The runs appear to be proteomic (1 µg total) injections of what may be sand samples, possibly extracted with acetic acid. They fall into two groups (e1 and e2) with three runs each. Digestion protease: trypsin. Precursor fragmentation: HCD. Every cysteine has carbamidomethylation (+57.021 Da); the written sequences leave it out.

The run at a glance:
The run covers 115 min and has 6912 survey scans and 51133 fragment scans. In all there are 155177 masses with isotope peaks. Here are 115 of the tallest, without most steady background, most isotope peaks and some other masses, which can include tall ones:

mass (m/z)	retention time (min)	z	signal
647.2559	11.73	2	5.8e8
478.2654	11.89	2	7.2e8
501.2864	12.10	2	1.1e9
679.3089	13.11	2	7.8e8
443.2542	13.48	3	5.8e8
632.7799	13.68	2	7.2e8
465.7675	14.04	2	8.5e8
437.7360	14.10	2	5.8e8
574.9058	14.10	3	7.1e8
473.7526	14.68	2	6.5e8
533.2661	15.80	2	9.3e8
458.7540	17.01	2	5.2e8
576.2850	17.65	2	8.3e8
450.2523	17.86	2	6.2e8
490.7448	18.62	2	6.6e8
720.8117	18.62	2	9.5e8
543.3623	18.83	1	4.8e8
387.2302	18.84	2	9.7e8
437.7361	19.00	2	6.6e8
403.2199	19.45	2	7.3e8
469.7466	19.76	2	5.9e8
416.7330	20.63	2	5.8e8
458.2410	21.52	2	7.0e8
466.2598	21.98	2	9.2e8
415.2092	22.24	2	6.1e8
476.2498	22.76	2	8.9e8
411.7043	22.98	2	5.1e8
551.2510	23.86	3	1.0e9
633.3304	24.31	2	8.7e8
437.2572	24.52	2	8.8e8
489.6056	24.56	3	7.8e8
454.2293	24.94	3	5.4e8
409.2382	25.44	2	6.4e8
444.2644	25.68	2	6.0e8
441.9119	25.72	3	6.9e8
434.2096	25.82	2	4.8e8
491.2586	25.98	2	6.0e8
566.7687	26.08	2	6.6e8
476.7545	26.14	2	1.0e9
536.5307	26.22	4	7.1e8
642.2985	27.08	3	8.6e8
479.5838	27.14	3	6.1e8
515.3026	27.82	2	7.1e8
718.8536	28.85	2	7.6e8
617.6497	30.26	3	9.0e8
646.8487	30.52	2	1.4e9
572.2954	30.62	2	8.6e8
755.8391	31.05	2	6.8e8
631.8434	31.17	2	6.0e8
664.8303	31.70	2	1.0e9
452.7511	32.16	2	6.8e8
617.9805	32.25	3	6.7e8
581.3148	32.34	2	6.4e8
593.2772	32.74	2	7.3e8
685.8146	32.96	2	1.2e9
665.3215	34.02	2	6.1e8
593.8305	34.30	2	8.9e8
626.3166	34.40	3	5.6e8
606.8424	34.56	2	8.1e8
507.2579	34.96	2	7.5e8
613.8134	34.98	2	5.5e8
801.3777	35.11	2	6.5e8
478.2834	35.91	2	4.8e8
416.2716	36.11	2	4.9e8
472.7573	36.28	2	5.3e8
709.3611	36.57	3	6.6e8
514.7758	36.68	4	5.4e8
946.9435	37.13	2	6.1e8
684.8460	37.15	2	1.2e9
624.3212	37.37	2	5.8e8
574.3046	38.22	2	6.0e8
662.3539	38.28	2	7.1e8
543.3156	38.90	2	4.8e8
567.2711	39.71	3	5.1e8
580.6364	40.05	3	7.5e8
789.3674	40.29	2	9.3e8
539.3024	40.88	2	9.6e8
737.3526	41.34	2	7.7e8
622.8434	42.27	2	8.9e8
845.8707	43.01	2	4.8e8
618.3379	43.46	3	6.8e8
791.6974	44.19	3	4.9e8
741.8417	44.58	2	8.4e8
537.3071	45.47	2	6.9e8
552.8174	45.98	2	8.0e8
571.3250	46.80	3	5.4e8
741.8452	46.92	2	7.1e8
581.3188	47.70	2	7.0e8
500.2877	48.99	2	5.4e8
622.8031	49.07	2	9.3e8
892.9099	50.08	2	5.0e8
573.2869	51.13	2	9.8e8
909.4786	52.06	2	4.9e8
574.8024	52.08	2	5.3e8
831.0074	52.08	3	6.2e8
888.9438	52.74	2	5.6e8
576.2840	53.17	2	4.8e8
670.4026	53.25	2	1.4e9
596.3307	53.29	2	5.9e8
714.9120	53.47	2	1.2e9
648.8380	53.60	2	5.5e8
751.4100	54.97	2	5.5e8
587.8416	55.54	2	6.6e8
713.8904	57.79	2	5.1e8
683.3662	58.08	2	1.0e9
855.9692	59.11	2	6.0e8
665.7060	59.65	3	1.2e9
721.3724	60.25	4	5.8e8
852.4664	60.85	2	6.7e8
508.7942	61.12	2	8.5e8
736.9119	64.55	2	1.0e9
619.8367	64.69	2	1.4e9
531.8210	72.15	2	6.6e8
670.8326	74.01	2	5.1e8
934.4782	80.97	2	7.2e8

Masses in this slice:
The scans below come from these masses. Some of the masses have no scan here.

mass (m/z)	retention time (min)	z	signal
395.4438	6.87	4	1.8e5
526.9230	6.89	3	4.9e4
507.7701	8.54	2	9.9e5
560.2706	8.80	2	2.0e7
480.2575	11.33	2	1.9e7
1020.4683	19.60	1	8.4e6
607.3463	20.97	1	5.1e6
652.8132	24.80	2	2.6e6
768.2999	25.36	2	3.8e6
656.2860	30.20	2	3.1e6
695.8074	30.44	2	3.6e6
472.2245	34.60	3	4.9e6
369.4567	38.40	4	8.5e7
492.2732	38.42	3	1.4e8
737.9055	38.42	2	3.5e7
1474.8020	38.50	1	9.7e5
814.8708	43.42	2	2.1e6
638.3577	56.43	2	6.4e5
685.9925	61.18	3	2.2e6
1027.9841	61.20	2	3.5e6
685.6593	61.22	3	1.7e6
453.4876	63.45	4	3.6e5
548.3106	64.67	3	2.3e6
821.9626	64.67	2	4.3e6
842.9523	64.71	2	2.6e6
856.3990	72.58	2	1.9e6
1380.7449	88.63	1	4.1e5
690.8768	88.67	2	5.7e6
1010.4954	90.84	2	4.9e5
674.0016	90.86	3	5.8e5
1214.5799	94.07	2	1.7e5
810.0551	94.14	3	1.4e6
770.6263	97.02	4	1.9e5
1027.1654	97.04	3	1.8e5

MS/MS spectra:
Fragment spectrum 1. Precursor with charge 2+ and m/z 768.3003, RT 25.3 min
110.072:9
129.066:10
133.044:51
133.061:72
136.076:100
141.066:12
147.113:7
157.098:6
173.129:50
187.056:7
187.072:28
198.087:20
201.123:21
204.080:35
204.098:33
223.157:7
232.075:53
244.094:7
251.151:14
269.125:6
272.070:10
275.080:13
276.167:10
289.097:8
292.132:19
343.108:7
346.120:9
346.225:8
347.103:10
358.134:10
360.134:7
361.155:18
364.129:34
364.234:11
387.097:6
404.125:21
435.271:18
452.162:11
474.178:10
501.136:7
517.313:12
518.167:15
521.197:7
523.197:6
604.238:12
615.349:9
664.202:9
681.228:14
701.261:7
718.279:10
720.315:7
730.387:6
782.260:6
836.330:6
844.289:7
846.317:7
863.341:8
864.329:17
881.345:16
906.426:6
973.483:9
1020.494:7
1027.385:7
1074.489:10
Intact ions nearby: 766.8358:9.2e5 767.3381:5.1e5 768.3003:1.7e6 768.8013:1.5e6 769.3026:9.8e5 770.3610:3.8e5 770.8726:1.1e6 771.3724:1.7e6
Ions assigned: 133.061 [y1], 204.098 [y2], 364.129 [y3], 201.123 [b2], 361.155 [b3], 604.238 [b5], 718.279 [b6], 881.345 [b7], 187.072 [y2-NH3], 346.120 [y3-H2O], 347.103 [y3-NH3], 474.178 [y4-H2O], 701.261 [b6-NH3], 863.341 [b7-H2O], 864.329 [b7-NH3], 1027.385 [b8-NH3], 173.129 [a2], 204.080 [int CA-CO], 232.075 [int CA], 244.094 [int NE], 275.080 [int CN], 289.097 [int QC], 358.134 [int NEN], 360.134 [int QCA], 404.125 [int CNE], 452.162 [int YQC], 518.167 [int CNEN], 521.197 [int NENY], 523.197 [int YQCA], 133.044 [imm(C(cam))], 136.076 [imm(Y)]
What it could be:
1. TVCNENYYQCAN: 0.99

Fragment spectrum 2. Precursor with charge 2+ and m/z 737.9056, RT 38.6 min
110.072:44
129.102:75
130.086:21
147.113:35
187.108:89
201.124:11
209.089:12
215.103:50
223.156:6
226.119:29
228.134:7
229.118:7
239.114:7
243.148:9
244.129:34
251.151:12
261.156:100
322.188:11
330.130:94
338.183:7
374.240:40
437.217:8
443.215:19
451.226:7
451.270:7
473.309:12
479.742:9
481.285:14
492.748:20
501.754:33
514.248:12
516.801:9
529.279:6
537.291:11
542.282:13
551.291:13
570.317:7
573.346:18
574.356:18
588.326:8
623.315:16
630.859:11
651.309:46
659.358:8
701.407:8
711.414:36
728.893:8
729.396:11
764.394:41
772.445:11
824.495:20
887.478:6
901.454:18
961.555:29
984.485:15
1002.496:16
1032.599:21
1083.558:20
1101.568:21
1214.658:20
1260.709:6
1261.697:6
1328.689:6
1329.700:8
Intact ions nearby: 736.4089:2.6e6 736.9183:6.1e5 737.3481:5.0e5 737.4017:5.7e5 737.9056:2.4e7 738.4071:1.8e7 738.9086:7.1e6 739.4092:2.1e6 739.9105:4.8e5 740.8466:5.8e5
Ions assigned: 147.113 [y1], 261.156 [y2], 374.240 [y3], 473.309 [y4], 574.356 [y5], 711.414 [y6], 824.495 [y7], 961.555 [y8], 481.285 [y8++], 1032.599 [y9], 516.801 [y9++], 573.346 [y10++], 1260.709 [y11], 630.859 [y11++], 215.103 [b2], 330.130 [b3], 443.215 [b4], 514.248 [b5], 651.309 [b6], 764.394 [b7], 901.454 [b8], 451.226 [b8++], 1002.496 [b9], 501.754 [b9++], 1101.568 [b10], 551.291 [b10++], 1214.658 [b11], 1328.689 [b12], 129.102 [y1-H2O], 130.086 [y1-NH3], 244.129 [y2-NH3], 984.485 [b9-H2O], 492.748 [b9-H2O++], 1083.558 [b10-H2O], 542.282 [b10-H2O++], 187.108 [a2], 623.315 [a6], 728.893 [precursor-H2O++], 729.396 [precursor-NH3++], 201.124 [int TV], 223.156 [int HI-CO], 228.134 [int IN], 229.118 [int DL], 239.114 [int HT], 251.151 [int HI], 322.188 [int LAH], 338.183 [int HTV], 437.217 [int DLAH], 451.270 [int IHTV], 110.072 [imm(H)], 1329.700 [b12 isotope]
What it could be:
1. DVDLAHIHTVINK: 0.99

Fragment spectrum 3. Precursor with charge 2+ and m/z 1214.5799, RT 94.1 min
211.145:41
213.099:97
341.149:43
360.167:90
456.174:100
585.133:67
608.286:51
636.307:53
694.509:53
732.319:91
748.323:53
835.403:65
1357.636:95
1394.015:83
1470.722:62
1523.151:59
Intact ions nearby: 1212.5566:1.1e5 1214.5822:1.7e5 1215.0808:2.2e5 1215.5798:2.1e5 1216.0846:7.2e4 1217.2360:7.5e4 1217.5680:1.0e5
Ions assigned: 213.099 [y2], 360.167 [y3], 636.307 [y5], 835.403 [y7], 211.145 [b2], 732.319 [b6], 1357.636 [b12-H2O], 456.174 [int PNED]
What it could be:
1. LPNEDYVQLTSDAFAQYLFGH: 0.90

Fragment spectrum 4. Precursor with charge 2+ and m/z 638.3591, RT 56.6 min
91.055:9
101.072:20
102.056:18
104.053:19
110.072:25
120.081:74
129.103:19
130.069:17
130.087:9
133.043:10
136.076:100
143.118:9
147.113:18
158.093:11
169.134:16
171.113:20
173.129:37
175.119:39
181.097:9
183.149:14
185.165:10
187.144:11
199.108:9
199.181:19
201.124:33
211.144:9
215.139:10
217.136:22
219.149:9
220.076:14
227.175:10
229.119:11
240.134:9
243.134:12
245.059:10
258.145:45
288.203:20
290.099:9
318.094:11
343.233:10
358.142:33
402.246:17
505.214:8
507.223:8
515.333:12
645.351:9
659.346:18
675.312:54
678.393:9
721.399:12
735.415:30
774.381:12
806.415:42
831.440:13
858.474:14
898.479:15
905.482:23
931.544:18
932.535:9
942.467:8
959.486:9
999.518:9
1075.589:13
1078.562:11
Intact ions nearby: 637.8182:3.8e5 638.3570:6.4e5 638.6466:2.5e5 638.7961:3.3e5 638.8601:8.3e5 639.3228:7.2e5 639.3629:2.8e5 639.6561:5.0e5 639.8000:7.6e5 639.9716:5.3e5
Ions assigned: 175.119 [y1], 288.203 [y2], 659.346 [y6], 806.415 [y7], 905.482 [y8], 1075.589 [y10], 201.124 [b2], 258.145 [b3], 158.093 [y1-NH3], 240.134 [b3-H2O], 173.129 [a2], 102.056 [imm(E)], 120.081 [imm(F)]
What it could be:
1. SLGLVFGANELR: 0.99

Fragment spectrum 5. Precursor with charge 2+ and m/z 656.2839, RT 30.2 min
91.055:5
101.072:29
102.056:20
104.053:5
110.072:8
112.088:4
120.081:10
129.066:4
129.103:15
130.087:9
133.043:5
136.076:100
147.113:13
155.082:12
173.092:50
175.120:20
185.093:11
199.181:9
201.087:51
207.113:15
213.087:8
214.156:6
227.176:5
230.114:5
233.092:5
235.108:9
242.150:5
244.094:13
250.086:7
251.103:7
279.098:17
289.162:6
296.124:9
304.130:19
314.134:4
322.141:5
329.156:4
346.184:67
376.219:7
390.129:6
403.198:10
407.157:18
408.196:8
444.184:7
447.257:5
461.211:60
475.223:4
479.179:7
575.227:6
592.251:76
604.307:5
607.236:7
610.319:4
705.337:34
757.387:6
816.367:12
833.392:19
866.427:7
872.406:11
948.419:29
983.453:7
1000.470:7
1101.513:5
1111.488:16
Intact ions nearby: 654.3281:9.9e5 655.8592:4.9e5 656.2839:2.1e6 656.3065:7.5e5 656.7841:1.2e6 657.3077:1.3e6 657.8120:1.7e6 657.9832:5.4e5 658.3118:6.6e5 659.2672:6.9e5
Ions assigned: 175.120 [y1], 289.162 [y2], 346.184 [y3], 461.211 [y4], 592.251 [y5], 705.337 [y6], 833.392 [y7], 948.419 [y8], 1111.488 [y9], 201.087 [b2], 479.179 [b4], 607.236 [b5], 329.156 [y3-NH3], 444.184 [y4-NH3], 575.227 [y5-NH3], 816.367 [y7-NH3], 173.092 [a2], 214.156 [int QI-CO], 242.150 [int QI], 244.094 [int DQ], 251.103 [int YD-CO], 279.098 [int YD], 407.157 [int YDQ], 101.072 [imm(Q)], 102.056 [imm(E)], 104.053 [imm(M)], 112.088 [imm(R-NH3)], 136.076 [imm(Y)]
What it could be:
1. AEYDQIMN(+0.98)GNR: 0.99

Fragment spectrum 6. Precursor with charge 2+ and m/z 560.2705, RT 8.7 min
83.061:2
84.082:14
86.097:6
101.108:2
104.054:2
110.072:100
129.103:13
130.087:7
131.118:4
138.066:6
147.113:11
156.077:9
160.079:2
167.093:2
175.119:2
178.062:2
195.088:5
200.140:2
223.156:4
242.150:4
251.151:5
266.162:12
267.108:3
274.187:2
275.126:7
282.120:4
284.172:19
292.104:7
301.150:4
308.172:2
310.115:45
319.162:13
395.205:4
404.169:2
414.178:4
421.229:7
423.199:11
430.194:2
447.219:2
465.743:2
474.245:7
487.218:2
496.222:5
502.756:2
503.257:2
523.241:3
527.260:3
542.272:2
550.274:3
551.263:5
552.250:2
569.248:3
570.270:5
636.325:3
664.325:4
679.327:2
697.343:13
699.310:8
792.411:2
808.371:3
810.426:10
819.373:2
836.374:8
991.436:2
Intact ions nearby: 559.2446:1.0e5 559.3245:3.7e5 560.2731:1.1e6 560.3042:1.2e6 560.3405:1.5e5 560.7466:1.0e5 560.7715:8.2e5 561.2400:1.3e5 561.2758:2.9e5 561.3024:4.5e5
Ions assigned: none made
What it could be: unknown

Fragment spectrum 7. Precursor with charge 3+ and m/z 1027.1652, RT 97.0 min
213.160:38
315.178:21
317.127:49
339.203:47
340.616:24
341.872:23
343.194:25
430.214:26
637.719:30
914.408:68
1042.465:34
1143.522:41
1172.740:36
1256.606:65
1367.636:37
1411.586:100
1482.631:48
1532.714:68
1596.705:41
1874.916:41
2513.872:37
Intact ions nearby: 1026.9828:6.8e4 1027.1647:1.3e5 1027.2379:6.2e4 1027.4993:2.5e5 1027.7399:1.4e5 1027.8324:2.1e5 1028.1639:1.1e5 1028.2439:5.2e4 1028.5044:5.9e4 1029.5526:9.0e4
Ions assigned: 914.408 [y8], 1042.465 [y9], 1143.522 [y10], 1256.606 [y11], 1874.916 [y16], 213.160 [b2], 430.214 [b4], 1367.636 [y12-NH3], 317.127 [int VCG]
What it could be:
1. LVCGVDETSLMLMVFQLTQGMDAQHQK: 0.90

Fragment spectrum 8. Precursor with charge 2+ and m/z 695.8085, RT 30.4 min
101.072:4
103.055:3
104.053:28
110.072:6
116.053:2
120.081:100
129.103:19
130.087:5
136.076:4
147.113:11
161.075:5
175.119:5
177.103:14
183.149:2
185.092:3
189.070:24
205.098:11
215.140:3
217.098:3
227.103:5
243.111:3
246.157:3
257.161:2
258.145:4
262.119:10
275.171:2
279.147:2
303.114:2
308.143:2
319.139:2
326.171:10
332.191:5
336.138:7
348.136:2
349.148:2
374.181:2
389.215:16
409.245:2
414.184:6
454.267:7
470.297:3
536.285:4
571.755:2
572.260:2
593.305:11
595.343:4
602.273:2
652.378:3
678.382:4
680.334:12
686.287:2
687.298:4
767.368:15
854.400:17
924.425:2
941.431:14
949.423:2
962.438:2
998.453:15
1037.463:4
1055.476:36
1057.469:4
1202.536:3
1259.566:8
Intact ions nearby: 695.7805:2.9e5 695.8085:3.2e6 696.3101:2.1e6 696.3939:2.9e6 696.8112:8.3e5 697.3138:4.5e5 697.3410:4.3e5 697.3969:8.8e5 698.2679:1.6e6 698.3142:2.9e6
Ions assigned: 147.113 [y1], 275.171 [y2], 332.191 [y3], 389.215 [y4], 536.285 [y5], 593.305 [y6], 680.334 [y7], 767.368 [y8], 854.400 [y9], 941.431 [y10], 998.453 [y11], 1055.476 [y12], 1202.536 [y13], 1259.566 [y14], 189.070 [b2], 336.138 [b3], 129.103 [y1-H2O], 130.087 [y1-NH3], 257.161 [y2-H2O], 258.145 [y2-NH3], 1037.463 [y12-H2O], 161.075 [a2], 308.143 [a3], 687.298 [precursor-NH3++], 177.103 [int GF-CO], 205.098 [int GF], 243.111 [int GGQ], 262.119 [int GFG], 319.139 [int GFGG], 349.148 [int FGGS], 101.072 [imm(Q)], 104.053 [imm(M)], 120.081 [imm(F)]
What it could be:
1. MGFGGSSSSGFGGQK: 0.99

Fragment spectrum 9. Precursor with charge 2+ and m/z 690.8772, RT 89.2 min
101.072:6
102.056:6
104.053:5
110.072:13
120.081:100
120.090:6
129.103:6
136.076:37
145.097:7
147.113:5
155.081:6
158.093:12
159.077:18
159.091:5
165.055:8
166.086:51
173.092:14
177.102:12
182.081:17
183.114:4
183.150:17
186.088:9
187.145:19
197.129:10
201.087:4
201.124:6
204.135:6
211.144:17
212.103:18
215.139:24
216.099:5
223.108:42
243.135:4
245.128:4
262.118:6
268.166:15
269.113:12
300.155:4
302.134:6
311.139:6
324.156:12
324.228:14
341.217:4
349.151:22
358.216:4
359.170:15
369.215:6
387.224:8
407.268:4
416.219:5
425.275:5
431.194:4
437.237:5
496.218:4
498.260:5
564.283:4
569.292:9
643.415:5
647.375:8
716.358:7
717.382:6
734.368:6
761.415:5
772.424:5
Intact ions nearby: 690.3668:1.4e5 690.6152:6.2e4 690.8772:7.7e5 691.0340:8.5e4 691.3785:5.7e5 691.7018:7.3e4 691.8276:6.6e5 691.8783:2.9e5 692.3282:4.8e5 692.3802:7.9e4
Ions assigned: 166.086 [y1], 223.108 [y2], 324.156 [y3], 437.237 [y4], 647.375 [y6], 173.092 [b2], 387.224 [b4], 734.368 [b7], 155.081 [b2-H2O], 268.166 [b3-H2O], 369.215 [b4-H2O], 569.292 [b6-H2O], 716.358 [b7-H2O], 145.097 [a2], 302.134 [int TAE], 324.228 [int PIL], 358.216 [int FPI], 425.275 [int PILT], 102.056 [imm(E)], 120.081 [imm(F)]
What it could be:
1. ATITAEFPILTGF: 0.99

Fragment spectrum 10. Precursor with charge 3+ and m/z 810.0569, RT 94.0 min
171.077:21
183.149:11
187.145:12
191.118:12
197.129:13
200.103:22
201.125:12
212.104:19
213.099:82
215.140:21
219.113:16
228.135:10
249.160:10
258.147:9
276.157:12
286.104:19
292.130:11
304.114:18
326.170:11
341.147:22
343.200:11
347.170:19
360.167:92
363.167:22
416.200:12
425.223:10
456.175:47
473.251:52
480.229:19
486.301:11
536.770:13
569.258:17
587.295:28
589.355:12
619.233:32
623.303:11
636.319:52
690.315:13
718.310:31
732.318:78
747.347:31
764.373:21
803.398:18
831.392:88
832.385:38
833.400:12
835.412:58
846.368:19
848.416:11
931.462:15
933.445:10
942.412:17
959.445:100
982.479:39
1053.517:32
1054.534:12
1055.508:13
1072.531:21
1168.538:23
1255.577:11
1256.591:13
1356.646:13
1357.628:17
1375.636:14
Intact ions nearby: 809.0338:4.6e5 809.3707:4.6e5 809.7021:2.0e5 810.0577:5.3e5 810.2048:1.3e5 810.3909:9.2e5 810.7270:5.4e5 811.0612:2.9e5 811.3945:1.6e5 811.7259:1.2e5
Same neutral mass as scan 3, in a different charge state and at about the same time. Recurring here: that scan's b6, y2, y3, y5 and y7.
Ions assigned: 213.099 [y2], 360.167 [y3], 473.251 [y4], 636.319 [y5], 764.373 [y6], 835.412 [y7], 982.479 [y8], 1053.517 [y9], 1168.538 [y10], 1255.577 [y11], 569.258 [b5], 732.318 [b6], 831.392 [b7], 959.445 [b8], 1072.531 [b9], 1375.636 [b12], 747.347 [y6-NH3], 942.412 [b8-NH3], 1055.508 [b9-NH3], 1357.628 [b12-H2O], 183.149 [a2], 803.398 [a7], 187.145 [int LT-CO], 191.118 [int AF-CO], 197.129 [int LT-H2O], 200.103 [int AQ], 212.104 [int PN], 215.140 [int LT], 219.113 [int AF], 228.135 [int VQ], 286.104 [int TSD-H2O], 292.130 [int QY], 304.114 [int TSD], 341.147 [int PNE], 343.200 [int QLT], 347.170 [int FAQ], 363.167 [int AQY], 456.175 [int PNED], 619.233 [int PNEDY], 718.310 [int PNEDYV], 1256.591 [y11 isotope]
What it could be:
1. LPNEDYVQLTSDAFAQYLFGH: 0.98

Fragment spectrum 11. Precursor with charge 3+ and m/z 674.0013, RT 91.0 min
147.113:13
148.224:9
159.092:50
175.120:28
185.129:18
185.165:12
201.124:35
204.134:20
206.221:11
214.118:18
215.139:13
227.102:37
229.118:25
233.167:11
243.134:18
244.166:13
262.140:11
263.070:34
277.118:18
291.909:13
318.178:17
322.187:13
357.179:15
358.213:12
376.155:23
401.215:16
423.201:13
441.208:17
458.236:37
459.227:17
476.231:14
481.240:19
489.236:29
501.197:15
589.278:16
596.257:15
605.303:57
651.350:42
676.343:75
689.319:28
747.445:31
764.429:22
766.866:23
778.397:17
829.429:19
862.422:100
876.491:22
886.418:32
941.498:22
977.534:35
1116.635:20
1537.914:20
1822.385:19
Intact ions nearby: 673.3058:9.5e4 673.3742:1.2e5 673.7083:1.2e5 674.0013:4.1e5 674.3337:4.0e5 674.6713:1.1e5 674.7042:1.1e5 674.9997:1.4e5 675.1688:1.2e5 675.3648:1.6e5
Ions assigned: 175.120 [y1], 401.215 [y3], 458.236 [y4], 605.303 [y5], 676.343 [y6], 862.422 [y7], 229.118 [b2], 689.319 [b6], 441.208 [y4-NH3], 423.201 [y7-NH3++], 766.866 [y13-NH3++], 201.124 [a2], 357.179 [int IDQ], 159.092 [imm(W)]
What it could be:
1. EVIESMIDQIWAFGPER: 0.99
Looks chimeric with: DM(+15.99)IILPELVGGVIGIYNGK [z=3] - 147.113 [y1], 204.134 [y2], 263.070 [b2], 318.178 [y3], 376.155 [b3], 481.240 [y4], 489.236 [b4], 651.350 [y6], 764.429 [y7], 941.498 [b8]

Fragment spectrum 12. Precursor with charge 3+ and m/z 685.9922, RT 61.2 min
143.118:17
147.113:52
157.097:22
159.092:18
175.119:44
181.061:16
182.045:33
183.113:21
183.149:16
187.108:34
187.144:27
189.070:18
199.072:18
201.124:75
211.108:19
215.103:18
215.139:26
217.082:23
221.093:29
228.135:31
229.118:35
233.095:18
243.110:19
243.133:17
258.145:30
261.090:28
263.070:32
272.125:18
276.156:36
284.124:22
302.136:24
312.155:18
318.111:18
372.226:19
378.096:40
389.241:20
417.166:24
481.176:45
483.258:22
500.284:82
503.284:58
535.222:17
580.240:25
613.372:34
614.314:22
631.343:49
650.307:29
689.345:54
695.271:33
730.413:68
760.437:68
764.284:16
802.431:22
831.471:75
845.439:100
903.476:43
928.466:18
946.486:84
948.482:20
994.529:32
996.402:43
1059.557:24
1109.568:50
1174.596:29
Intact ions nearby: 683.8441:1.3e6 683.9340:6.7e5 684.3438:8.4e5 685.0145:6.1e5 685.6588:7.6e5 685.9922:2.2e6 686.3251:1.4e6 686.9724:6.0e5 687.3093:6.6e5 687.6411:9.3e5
Ions assigned: 147.113 [y1], 276.156 [y2], 389.241 [y3], 503.284 [y4], 631.343 [y5], 730.413 [y6], 845.439 [y7], 946.486 [y8], 1174.596 [y10], 221.093 [b2], 481.176 [b4], 580.240 [b5], 695.271 [b6], 996.402 [b9], 258.145 [y2-H2O], 614.314 [y5-NH3], 284.124 [int VDS-H2O], 302.136 [int VDS], 318.111 [int GME], 417.166 [int DSVD]
What it could be:
1. YGMEVDSVDLTDVQNLEK as its M+1 isotope: 0.99

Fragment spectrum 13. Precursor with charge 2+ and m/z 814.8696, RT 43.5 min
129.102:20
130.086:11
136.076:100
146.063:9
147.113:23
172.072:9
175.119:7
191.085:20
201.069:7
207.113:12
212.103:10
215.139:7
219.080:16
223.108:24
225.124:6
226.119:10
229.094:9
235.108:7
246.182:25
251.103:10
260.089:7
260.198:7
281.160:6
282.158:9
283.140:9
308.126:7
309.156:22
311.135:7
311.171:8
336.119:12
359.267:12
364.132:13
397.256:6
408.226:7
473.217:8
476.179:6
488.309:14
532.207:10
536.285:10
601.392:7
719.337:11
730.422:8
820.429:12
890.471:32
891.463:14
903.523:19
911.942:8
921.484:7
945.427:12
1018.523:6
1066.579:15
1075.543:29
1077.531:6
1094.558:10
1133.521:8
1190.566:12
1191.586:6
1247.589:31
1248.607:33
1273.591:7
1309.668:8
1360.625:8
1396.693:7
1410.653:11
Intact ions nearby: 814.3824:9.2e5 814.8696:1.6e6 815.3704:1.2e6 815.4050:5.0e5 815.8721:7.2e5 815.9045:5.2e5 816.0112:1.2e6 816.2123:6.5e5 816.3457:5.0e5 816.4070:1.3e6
Ions assigned: 147.113 [y1], 246.182 [y2], 359.267 [y3], 488.309 [y4], 601.392 [y5], 890.471 [y7], 1018.523 [y8], 1075.543 [y9], 1190.566 [y10], 1247.589 [y11], 1410.653 [y12], 219.080 [b2], 129.102 [y1-H2O], 130.086 [y1-NH3], 201.069 [b2-H2O], 364.132 [b3-H2O], 191.085 [a2], 223.108 [int SY-CO], 251.103 [int SY], 308.126 [int SYG], 336.119 [int YGD], 532.207 [int CELE], 136.076 [imm(Y)]
What it could be:
1. MSYGDGQCELEIVK: 0.99

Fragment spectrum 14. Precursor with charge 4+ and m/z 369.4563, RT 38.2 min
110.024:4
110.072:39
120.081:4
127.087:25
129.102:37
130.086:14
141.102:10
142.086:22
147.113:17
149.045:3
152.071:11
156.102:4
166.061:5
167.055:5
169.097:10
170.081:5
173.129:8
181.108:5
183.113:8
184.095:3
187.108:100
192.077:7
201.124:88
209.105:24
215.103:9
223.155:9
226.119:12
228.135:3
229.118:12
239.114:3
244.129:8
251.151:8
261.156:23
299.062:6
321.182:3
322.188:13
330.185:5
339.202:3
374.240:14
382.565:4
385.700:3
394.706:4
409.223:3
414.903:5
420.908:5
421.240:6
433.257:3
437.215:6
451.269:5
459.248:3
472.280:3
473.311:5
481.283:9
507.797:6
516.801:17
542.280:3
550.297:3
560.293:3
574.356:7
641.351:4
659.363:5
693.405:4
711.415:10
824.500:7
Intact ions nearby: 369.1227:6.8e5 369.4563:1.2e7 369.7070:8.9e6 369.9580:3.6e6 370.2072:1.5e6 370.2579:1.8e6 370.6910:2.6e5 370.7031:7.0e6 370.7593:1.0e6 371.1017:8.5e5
The same neutral mass as scan 2, at another charge and at about the same time. The peaks in common include that scan's y2, y3, y4, y5, y6, y7, y8++ and y9++.
Ions assigned: 147.113 [y1], 261.156 [y2], 374.240 [y3], 473.311 [y4], 574.356 [y5], 711.415 [y6], 824.500 [y7], 481.283 [y8++], 516.801 [y9++], 382.565 [y10+++], 420.908 [y11+++], 215.103 [b2], 129.102 [y1-H2O], 130.086 [y1-NH3], 244.129 [y2-NH3], 693.405 [y6-H2O], 472.280 [y8-H2O++], 507.797 [y9-H2O++], 542.280 [b10-H2O++], 187.108 [a2], 173.129 [int TV-CO], 181.108 [int AH-CO], 183.113 [int TV-H2O], 201.124 [int TV], 209.105 [int AH], 223.155 [int HI-CO], 228.135 [int IN], 229.118 [int DL], 239.114 [int HT], 251.151 [int HI], 322.188 [int LAH], 437.215 [int DLAH], 451.269 [int IHTV], 459.248 [int AHIH], 110.072 [imm(H)], 421.240 [y11+++ isotope]
What it could be:
1. DVDLAHIHTVINK: 0.99

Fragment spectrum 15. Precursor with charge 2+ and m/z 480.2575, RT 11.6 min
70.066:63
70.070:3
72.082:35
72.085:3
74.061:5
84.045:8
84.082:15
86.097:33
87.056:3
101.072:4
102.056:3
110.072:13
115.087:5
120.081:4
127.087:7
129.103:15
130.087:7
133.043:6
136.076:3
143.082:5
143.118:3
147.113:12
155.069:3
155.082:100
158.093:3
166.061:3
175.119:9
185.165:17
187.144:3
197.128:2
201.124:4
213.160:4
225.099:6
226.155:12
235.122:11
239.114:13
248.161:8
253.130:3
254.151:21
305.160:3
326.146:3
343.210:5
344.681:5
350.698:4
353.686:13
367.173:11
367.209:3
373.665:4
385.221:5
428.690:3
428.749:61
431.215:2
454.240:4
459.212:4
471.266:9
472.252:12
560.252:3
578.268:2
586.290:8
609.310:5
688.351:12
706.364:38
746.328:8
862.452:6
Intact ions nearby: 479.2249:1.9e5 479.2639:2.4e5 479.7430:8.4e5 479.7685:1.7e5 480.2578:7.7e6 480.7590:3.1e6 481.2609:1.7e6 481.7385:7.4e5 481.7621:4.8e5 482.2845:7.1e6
Ions assigned: none made
What it could be: no confident match

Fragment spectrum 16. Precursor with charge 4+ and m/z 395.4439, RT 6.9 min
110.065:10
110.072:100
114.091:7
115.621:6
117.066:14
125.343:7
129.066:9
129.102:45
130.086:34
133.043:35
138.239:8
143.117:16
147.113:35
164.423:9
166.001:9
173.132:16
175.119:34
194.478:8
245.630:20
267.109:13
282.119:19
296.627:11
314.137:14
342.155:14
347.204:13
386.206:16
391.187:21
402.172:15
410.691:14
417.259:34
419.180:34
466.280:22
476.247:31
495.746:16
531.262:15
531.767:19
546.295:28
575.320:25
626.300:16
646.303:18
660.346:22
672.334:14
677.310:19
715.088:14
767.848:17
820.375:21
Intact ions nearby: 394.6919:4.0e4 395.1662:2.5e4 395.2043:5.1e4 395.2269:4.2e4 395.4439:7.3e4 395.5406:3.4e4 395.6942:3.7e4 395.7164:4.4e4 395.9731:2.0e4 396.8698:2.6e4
Ions assigned: 147.113 [y1], 417.259 [y3], 546.295 [y4], 660.346 [y5], 820.375 [y6], 410.691 [y6++], 495.746 [y8++], 531.262 [y9++], 282.119 [b3], 419.180 [b4], 646.303 [b7], 129.102 [y1-H2O], 130.086 [y1-NH3], 402.172 [y6-NH3++], 117.066 [a2], 391.187 [precursor-NH3++++], 129.066 [int AG], 110.072 [imm(H)], 133.043 [imm(C(cam))], 531.767 [y9++ isotope]
What it could be:
1. SGHHVAGICNENRK: 0.99

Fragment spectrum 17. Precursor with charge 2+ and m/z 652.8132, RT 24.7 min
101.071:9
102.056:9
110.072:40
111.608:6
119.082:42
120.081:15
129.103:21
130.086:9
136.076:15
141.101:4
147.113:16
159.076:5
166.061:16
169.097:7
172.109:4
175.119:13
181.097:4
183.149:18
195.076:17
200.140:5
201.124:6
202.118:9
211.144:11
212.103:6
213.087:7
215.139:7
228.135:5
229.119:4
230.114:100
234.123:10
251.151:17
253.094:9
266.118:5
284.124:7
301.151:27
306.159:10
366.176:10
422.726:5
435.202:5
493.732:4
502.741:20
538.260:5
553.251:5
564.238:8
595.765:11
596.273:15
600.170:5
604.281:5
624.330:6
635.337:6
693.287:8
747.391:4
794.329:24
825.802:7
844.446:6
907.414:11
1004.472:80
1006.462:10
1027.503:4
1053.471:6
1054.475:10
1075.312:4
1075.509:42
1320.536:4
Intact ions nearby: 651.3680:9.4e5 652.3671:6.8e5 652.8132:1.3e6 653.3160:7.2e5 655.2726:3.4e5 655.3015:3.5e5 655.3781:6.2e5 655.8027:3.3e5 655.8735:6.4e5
Ions assigned: 175.119 [y1], 306.159 [y2], 435.202 [y3], 564.238 [y4], 693.287 [y5], 794.329 [y6], 907.414 [y7], 1004.472 [y8], 502.741 [y8++], 1075.509 [y9], 538.260 [y9++], 230.114 [b2], 301.151 [b3], 493.732 [y8-H2O++], 212.103 [b2-H2O], 213.087 [b2-NH3], 284.124 [b3-NH3], 202.118 [a2], 141.101 [int AP-CO], 169.097 [int AP], 183.149 [int PL-CO], 211.144 [int PL], 215.139 [int LT], 101.071 [imm(Q)], 102.056 [imm(E)]
What it could be:
1. TQAPLTEEEMR: 0.99

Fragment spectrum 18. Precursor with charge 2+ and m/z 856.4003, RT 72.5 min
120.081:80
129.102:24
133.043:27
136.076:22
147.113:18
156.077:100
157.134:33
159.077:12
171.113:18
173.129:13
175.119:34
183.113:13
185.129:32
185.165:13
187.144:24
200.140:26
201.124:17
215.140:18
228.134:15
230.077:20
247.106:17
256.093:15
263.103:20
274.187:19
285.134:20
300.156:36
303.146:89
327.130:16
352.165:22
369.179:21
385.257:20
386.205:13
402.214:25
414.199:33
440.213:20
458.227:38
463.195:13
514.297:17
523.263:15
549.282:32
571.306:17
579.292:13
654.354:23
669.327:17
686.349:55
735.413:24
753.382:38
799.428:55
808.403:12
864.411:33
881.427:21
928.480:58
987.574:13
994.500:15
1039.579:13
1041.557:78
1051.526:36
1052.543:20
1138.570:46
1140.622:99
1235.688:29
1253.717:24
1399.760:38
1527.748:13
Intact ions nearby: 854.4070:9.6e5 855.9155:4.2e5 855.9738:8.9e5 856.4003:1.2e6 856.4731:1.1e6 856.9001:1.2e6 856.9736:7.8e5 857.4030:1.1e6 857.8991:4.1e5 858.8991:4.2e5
Ions assigned: 156.077 [y1], 303.146 [y2], 402.214 [y3], 549.282 [y4], 881.427 [y7], 1138.570 [y10], 185.129 [b2], 300.156 [b3], 414.199 [b4], 285.134 [y2-H2O], 864.411 [y7-NH3], 157.134 [a2], 386.205 [a4], 352.165 [int GFF], 120.081 [imm(F)], 133.043 [imm(C(cam))]
What it could be:
1. LADNCSGLQGFFVFH: 0.99

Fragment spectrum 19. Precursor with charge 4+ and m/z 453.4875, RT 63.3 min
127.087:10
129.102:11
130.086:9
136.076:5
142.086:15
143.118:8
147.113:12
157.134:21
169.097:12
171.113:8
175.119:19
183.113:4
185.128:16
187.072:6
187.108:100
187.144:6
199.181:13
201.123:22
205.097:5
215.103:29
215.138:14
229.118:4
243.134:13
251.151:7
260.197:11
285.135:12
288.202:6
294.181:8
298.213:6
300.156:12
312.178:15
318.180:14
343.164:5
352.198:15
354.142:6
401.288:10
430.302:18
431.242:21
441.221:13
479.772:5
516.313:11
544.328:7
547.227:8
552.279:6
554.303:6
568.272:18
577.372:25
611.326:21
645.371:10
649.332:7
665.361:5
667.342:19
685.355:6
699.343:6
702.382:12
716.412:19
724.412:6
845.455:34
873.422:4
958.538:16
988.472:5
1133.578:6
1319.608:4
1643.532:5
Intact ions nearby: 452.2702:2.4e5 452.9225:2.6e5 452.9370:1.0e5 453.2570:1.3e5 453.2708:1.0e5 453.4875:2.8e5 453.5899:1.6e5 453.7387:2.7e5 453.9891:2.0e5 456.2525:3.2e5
Ions assigned: 175.119 [y1], 312.178 [y2], 441.221 [y3], 554.303 [y4], 611.326 [y5], 724.412 [y6], 1133.578 [y9], 685.355 [y11++], 215.103 [b2], 187.108 [a2], 300.156 [int GIE], 343.164 [int DLN], 547.227 [int HFFD]
What it could be:
1. VDLNVHFFDLGIEHR: 0.99

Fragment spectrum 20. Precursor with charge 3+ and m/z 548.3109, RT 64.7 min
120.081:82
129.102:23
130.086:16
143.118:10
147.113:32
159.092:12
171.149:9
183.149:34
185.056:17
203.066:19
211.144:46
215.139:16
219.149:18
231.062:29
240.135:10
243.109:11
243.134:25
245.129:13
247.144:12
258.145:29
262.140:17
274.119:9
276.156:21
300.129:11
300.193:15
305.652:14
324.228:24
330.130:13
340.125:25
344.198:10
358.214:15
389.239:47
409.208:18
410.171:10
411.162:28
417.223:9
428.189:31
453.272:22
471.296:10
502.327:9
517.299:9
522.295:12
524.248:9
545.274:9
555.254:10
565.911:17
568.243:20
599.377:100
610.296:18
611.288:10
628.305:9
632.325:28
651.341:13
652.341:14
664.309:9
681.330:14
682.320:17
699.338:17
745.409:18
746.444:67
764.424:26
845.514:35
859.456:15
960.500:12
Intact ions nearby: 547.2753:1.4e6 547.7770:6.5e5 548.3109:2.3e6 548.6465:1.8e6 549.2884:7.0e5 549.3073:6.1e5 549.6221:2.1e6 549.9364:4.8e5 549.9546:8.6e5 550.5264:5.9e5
Ions assigned: 147.113 [y1], 276.156 [y2], 389.239 [y3], 502.327 [y4], 599.377 [y5], 300.193 [y5++], 746.444 [y6], 845.514 [y7], 243.109 [b2], 428.189 [b4], 628.305 [b6], 699.338 [b7], 129.102 [y1-H2O], 130.086 [y1-NH3], 258.145 [y2-H2O], 340.125 [b3-NH3], 411.162 [b4-NH3], 524.248 [b5-NH3], 610.296 [b6-H2O], 681.330 [b7-H2O], 682.320 [b7-NH3], 183.149 [int PI-CO], 211.144 [int PI], 215.139 [int IE-CO], 219.149 [int VF-CO], 243.134 [int IE], 245.129 [int FP], 247.144 [int VF], 300.129 [int NNA], 324.228 [int PII], 344.198 [int VFP], 358.214 [int FPI], 453.272 [int PIIE], 471.296 [int FPII], 120.081 [imm(F)]
What it could be:
1. QNNAISAVVFPIIEK: 0.99
Looks chimeric with: IGESWITNLDELQK [z=3] - 517.299 [y4], 632.325 [y5], 745.409 [y6], 859.456 [y7], 960.500 [y8]

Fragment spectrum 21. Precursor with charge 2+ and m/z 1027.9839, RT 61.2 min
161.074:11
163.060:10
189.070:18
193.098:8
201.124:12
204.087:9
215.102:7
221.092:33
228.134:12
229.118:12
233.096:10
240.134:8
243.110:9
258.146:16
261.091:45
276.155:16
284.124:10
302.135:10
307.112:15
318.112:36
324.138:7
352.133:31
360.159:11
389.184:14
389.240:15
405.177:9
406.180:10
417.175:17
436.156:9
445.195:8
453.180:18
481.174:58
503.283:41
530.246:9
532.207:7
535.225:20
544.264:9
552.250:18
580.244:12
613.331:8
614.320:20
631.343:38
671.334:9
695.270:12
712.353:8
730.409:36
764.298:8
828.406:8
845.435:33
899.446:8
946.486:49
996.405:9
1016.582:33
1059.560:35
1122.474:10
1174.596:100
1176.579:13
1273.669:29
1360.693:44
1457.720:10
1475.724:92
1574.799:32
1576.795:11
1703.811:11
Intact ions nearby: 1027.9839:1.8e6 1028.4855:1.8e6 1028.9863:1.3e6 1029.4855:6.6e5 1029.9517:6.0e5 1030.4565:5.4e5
Ions assigned: 276.155 [y2], 389.240 [y3], 503.283 [y4], 631.343 [y5], 730.409 [y6], 845.435 [y7], 946.486 [y8], 1059.560 [y9], 1174.596 [y10], 1273.669 [y11], 1360.693 [y12], 1475.724 [y13], 1574.799 [y14], 221.092 [b2], 352.133 [b3], 481.174 [b4], 580.244 [b5], 695.270 [b6], 996.405 [b9], 258.146 [y2-H2O], 613.331 [y5-H2O], 614.320 [y5-NH3], 828.406 [y7-NH3], 1457.720 [y13-H2O], 764.298 [b7-H2O], 193.098 [a2], 324.138 [a3], 453.180 [a4], 552.250 [a5], 161.074 [int GM-CO], 189.070 [int GM], 201.124 [int EV-CO], 215.102 [int VD], 228.134 [int VQ], 229.118 [int EV], 233.096 [int ME-CO], 243.110 [int QN], 261.091 [int ME], 284.124 [int VDS-H2O], 302.135 [int VDS], 318.112 [int GME], 360.159 [int MEV], 445.195 [int DLTD]
What it could be:
1. YGMEVDSVDLTDVQNLEK: 0.99

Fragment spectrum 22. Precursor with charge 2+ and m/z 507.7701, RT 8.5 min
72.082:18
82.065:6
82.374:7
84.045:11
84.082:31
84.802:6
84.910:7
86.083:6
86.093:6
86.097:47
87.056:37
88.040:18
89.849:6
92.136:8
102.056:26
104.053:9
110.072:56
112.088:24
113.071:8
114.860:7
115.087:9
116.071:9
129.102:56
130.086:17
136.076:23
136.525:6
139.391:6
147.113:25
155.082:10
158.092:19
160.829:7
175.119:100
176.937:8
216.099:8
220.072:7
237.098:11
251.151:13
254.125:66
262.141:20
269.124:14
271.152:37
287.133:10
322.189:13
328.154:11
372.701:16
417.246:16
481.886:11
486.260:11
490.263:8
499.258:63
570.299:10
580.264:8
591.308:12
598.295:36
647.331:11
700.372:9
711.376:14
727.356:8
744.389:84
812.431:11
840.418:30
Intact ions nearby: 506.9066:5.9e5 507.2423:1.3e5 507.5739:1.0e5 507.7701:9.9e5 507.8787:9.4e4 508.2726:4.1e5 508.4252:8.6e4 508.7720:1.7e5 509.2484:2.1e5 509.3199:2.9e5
Ions assigned: 175.119 [y1], 417.246 [y3], 647.331 [y5], 744.389 [y6], 372.701 [y6++], 271.152 [b2], 598.295 [b5], 711.376 [b6], 840.418 [b7], 158.092 [y1-NH3], 287.133 [y2-NH3], 254.125 [b2-NH3], 87.056 [a1], 570.299 [a5], 812.431 [a7], 499.258 [precursor-NH3++], 84.045 [imm(E-H2O)], 86.097 [imm(L/I)], 102.056 [imm(E)], 112.088 [imm(R-NH3)]
What it could be:
1. NRPTEIER: 0.98

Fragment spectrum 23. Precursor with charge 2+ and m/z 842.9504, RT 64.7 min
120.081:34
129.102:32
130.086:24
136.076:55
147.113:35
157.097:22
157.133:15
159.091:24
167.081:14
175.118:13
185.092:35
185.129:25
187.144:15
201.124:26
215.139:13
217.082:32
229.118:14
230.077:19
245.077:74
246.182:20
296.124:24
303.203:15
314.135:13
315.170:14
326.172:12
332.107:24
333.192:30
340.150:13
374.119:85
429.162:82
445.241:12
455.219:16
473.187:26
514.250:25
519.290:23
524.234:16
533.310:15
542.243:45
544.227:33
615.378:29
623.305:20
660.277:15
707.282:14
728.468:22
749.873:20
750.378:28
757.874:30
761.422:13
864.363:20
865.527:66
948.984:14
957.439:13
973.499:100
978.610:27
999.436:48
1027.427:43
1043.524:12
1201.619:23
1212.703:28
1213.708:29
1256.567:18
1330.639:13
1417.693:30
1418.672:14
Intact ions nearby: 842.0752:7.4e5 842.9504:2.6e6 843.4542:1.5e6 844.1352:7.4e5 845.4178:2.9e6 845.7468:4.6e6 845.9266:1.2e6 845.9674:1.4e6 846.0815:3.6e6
Ions assigned: 147.113 [y1], 246.182 [y2], 303.203 [y3], 615.378 [y6], 728.468 [y7], 865.527 [y8], 978.610 [y9], 1212.703 [y11], 245.077 [b2], 374.119 [b3], 473.187 [b4], 544.227 [b5], 707.282 [b6], 957.439 [b8], 129.102 [y1-H2O], 130.086 [y1-NH3], 217.082 [a2], 136.076 [imm(Y)], 1213.708 [y11 isotope]
What it could be:
1. DEEVAYLHLAQLGVK: 0.99

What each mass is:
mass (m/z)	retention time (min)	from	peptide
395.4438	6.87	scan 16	SGHHVAGICNENRK
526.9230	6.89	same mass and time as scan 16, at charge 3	SGHHVAGICNENRK
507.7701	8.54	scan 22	NRPTEIER
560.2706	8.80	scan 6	unlabelled
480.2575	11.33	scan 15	unlabelled
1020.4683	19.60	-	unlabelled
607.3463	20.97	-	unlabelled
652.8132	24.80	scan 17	TQAPLTEEEMR
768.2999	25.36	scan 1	TVCNENYYQCAN
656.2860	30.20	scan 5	AEYDQIMN(+0.98)GNR
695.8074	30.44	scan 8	MGFGGSSSSGFGGQK
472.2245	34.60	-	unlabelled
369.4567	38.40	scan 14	DVDLAHIHTVINK
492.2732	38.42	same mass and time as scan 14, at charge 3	DVDLAHIHTVINK
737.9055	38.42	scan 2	DVDLAHIHTVINK
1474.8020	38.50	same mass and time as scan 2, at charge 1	DVDLAHIHTVINK
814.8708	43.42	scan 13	MSYGDGQCELEIVK
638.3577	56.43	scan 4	SLGLVFGANELR
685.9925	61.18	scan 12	YGMEVDSVDLTDVQNLEK as its M+1 isotope
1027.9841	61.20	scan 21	YGMEVDSVDLTDVQNLEK
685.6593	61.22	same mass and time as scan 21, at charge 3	YGMEVDSVDLTDVQNLEK
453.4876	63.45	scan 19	VDLNVHFFDLGIEHR
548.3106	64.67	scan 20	QNNAISAVVFPIIEK
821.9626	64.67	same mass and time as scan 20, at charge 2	QNNAISAVVFPIIEK
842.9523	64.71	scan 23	DEEVAYLHLAQLGVK
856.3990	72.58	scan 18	LADNCSGLQGFFVFH
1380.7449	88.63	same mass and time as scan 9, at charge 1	ATITAEFPILTGF
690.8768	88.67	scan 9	ATITAEFPILTGF
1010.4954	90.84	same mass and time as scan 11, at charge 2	EVIESMIDQIWAFGPER
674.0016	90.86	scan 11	EVIESMIDQIWAFGPER
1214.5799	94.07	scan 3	LPNEDYVQLTSDAFAQYLFGH
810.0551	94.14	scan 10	LPNEDYVQLTSDAFAQYLFGH
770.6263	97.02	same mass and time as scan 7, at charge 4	LVCGVDETSLMLMVFQLTQGMDAQHQK
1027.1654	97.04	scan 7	LVCGVDETSLMLMVFQLTQGMDAQHQK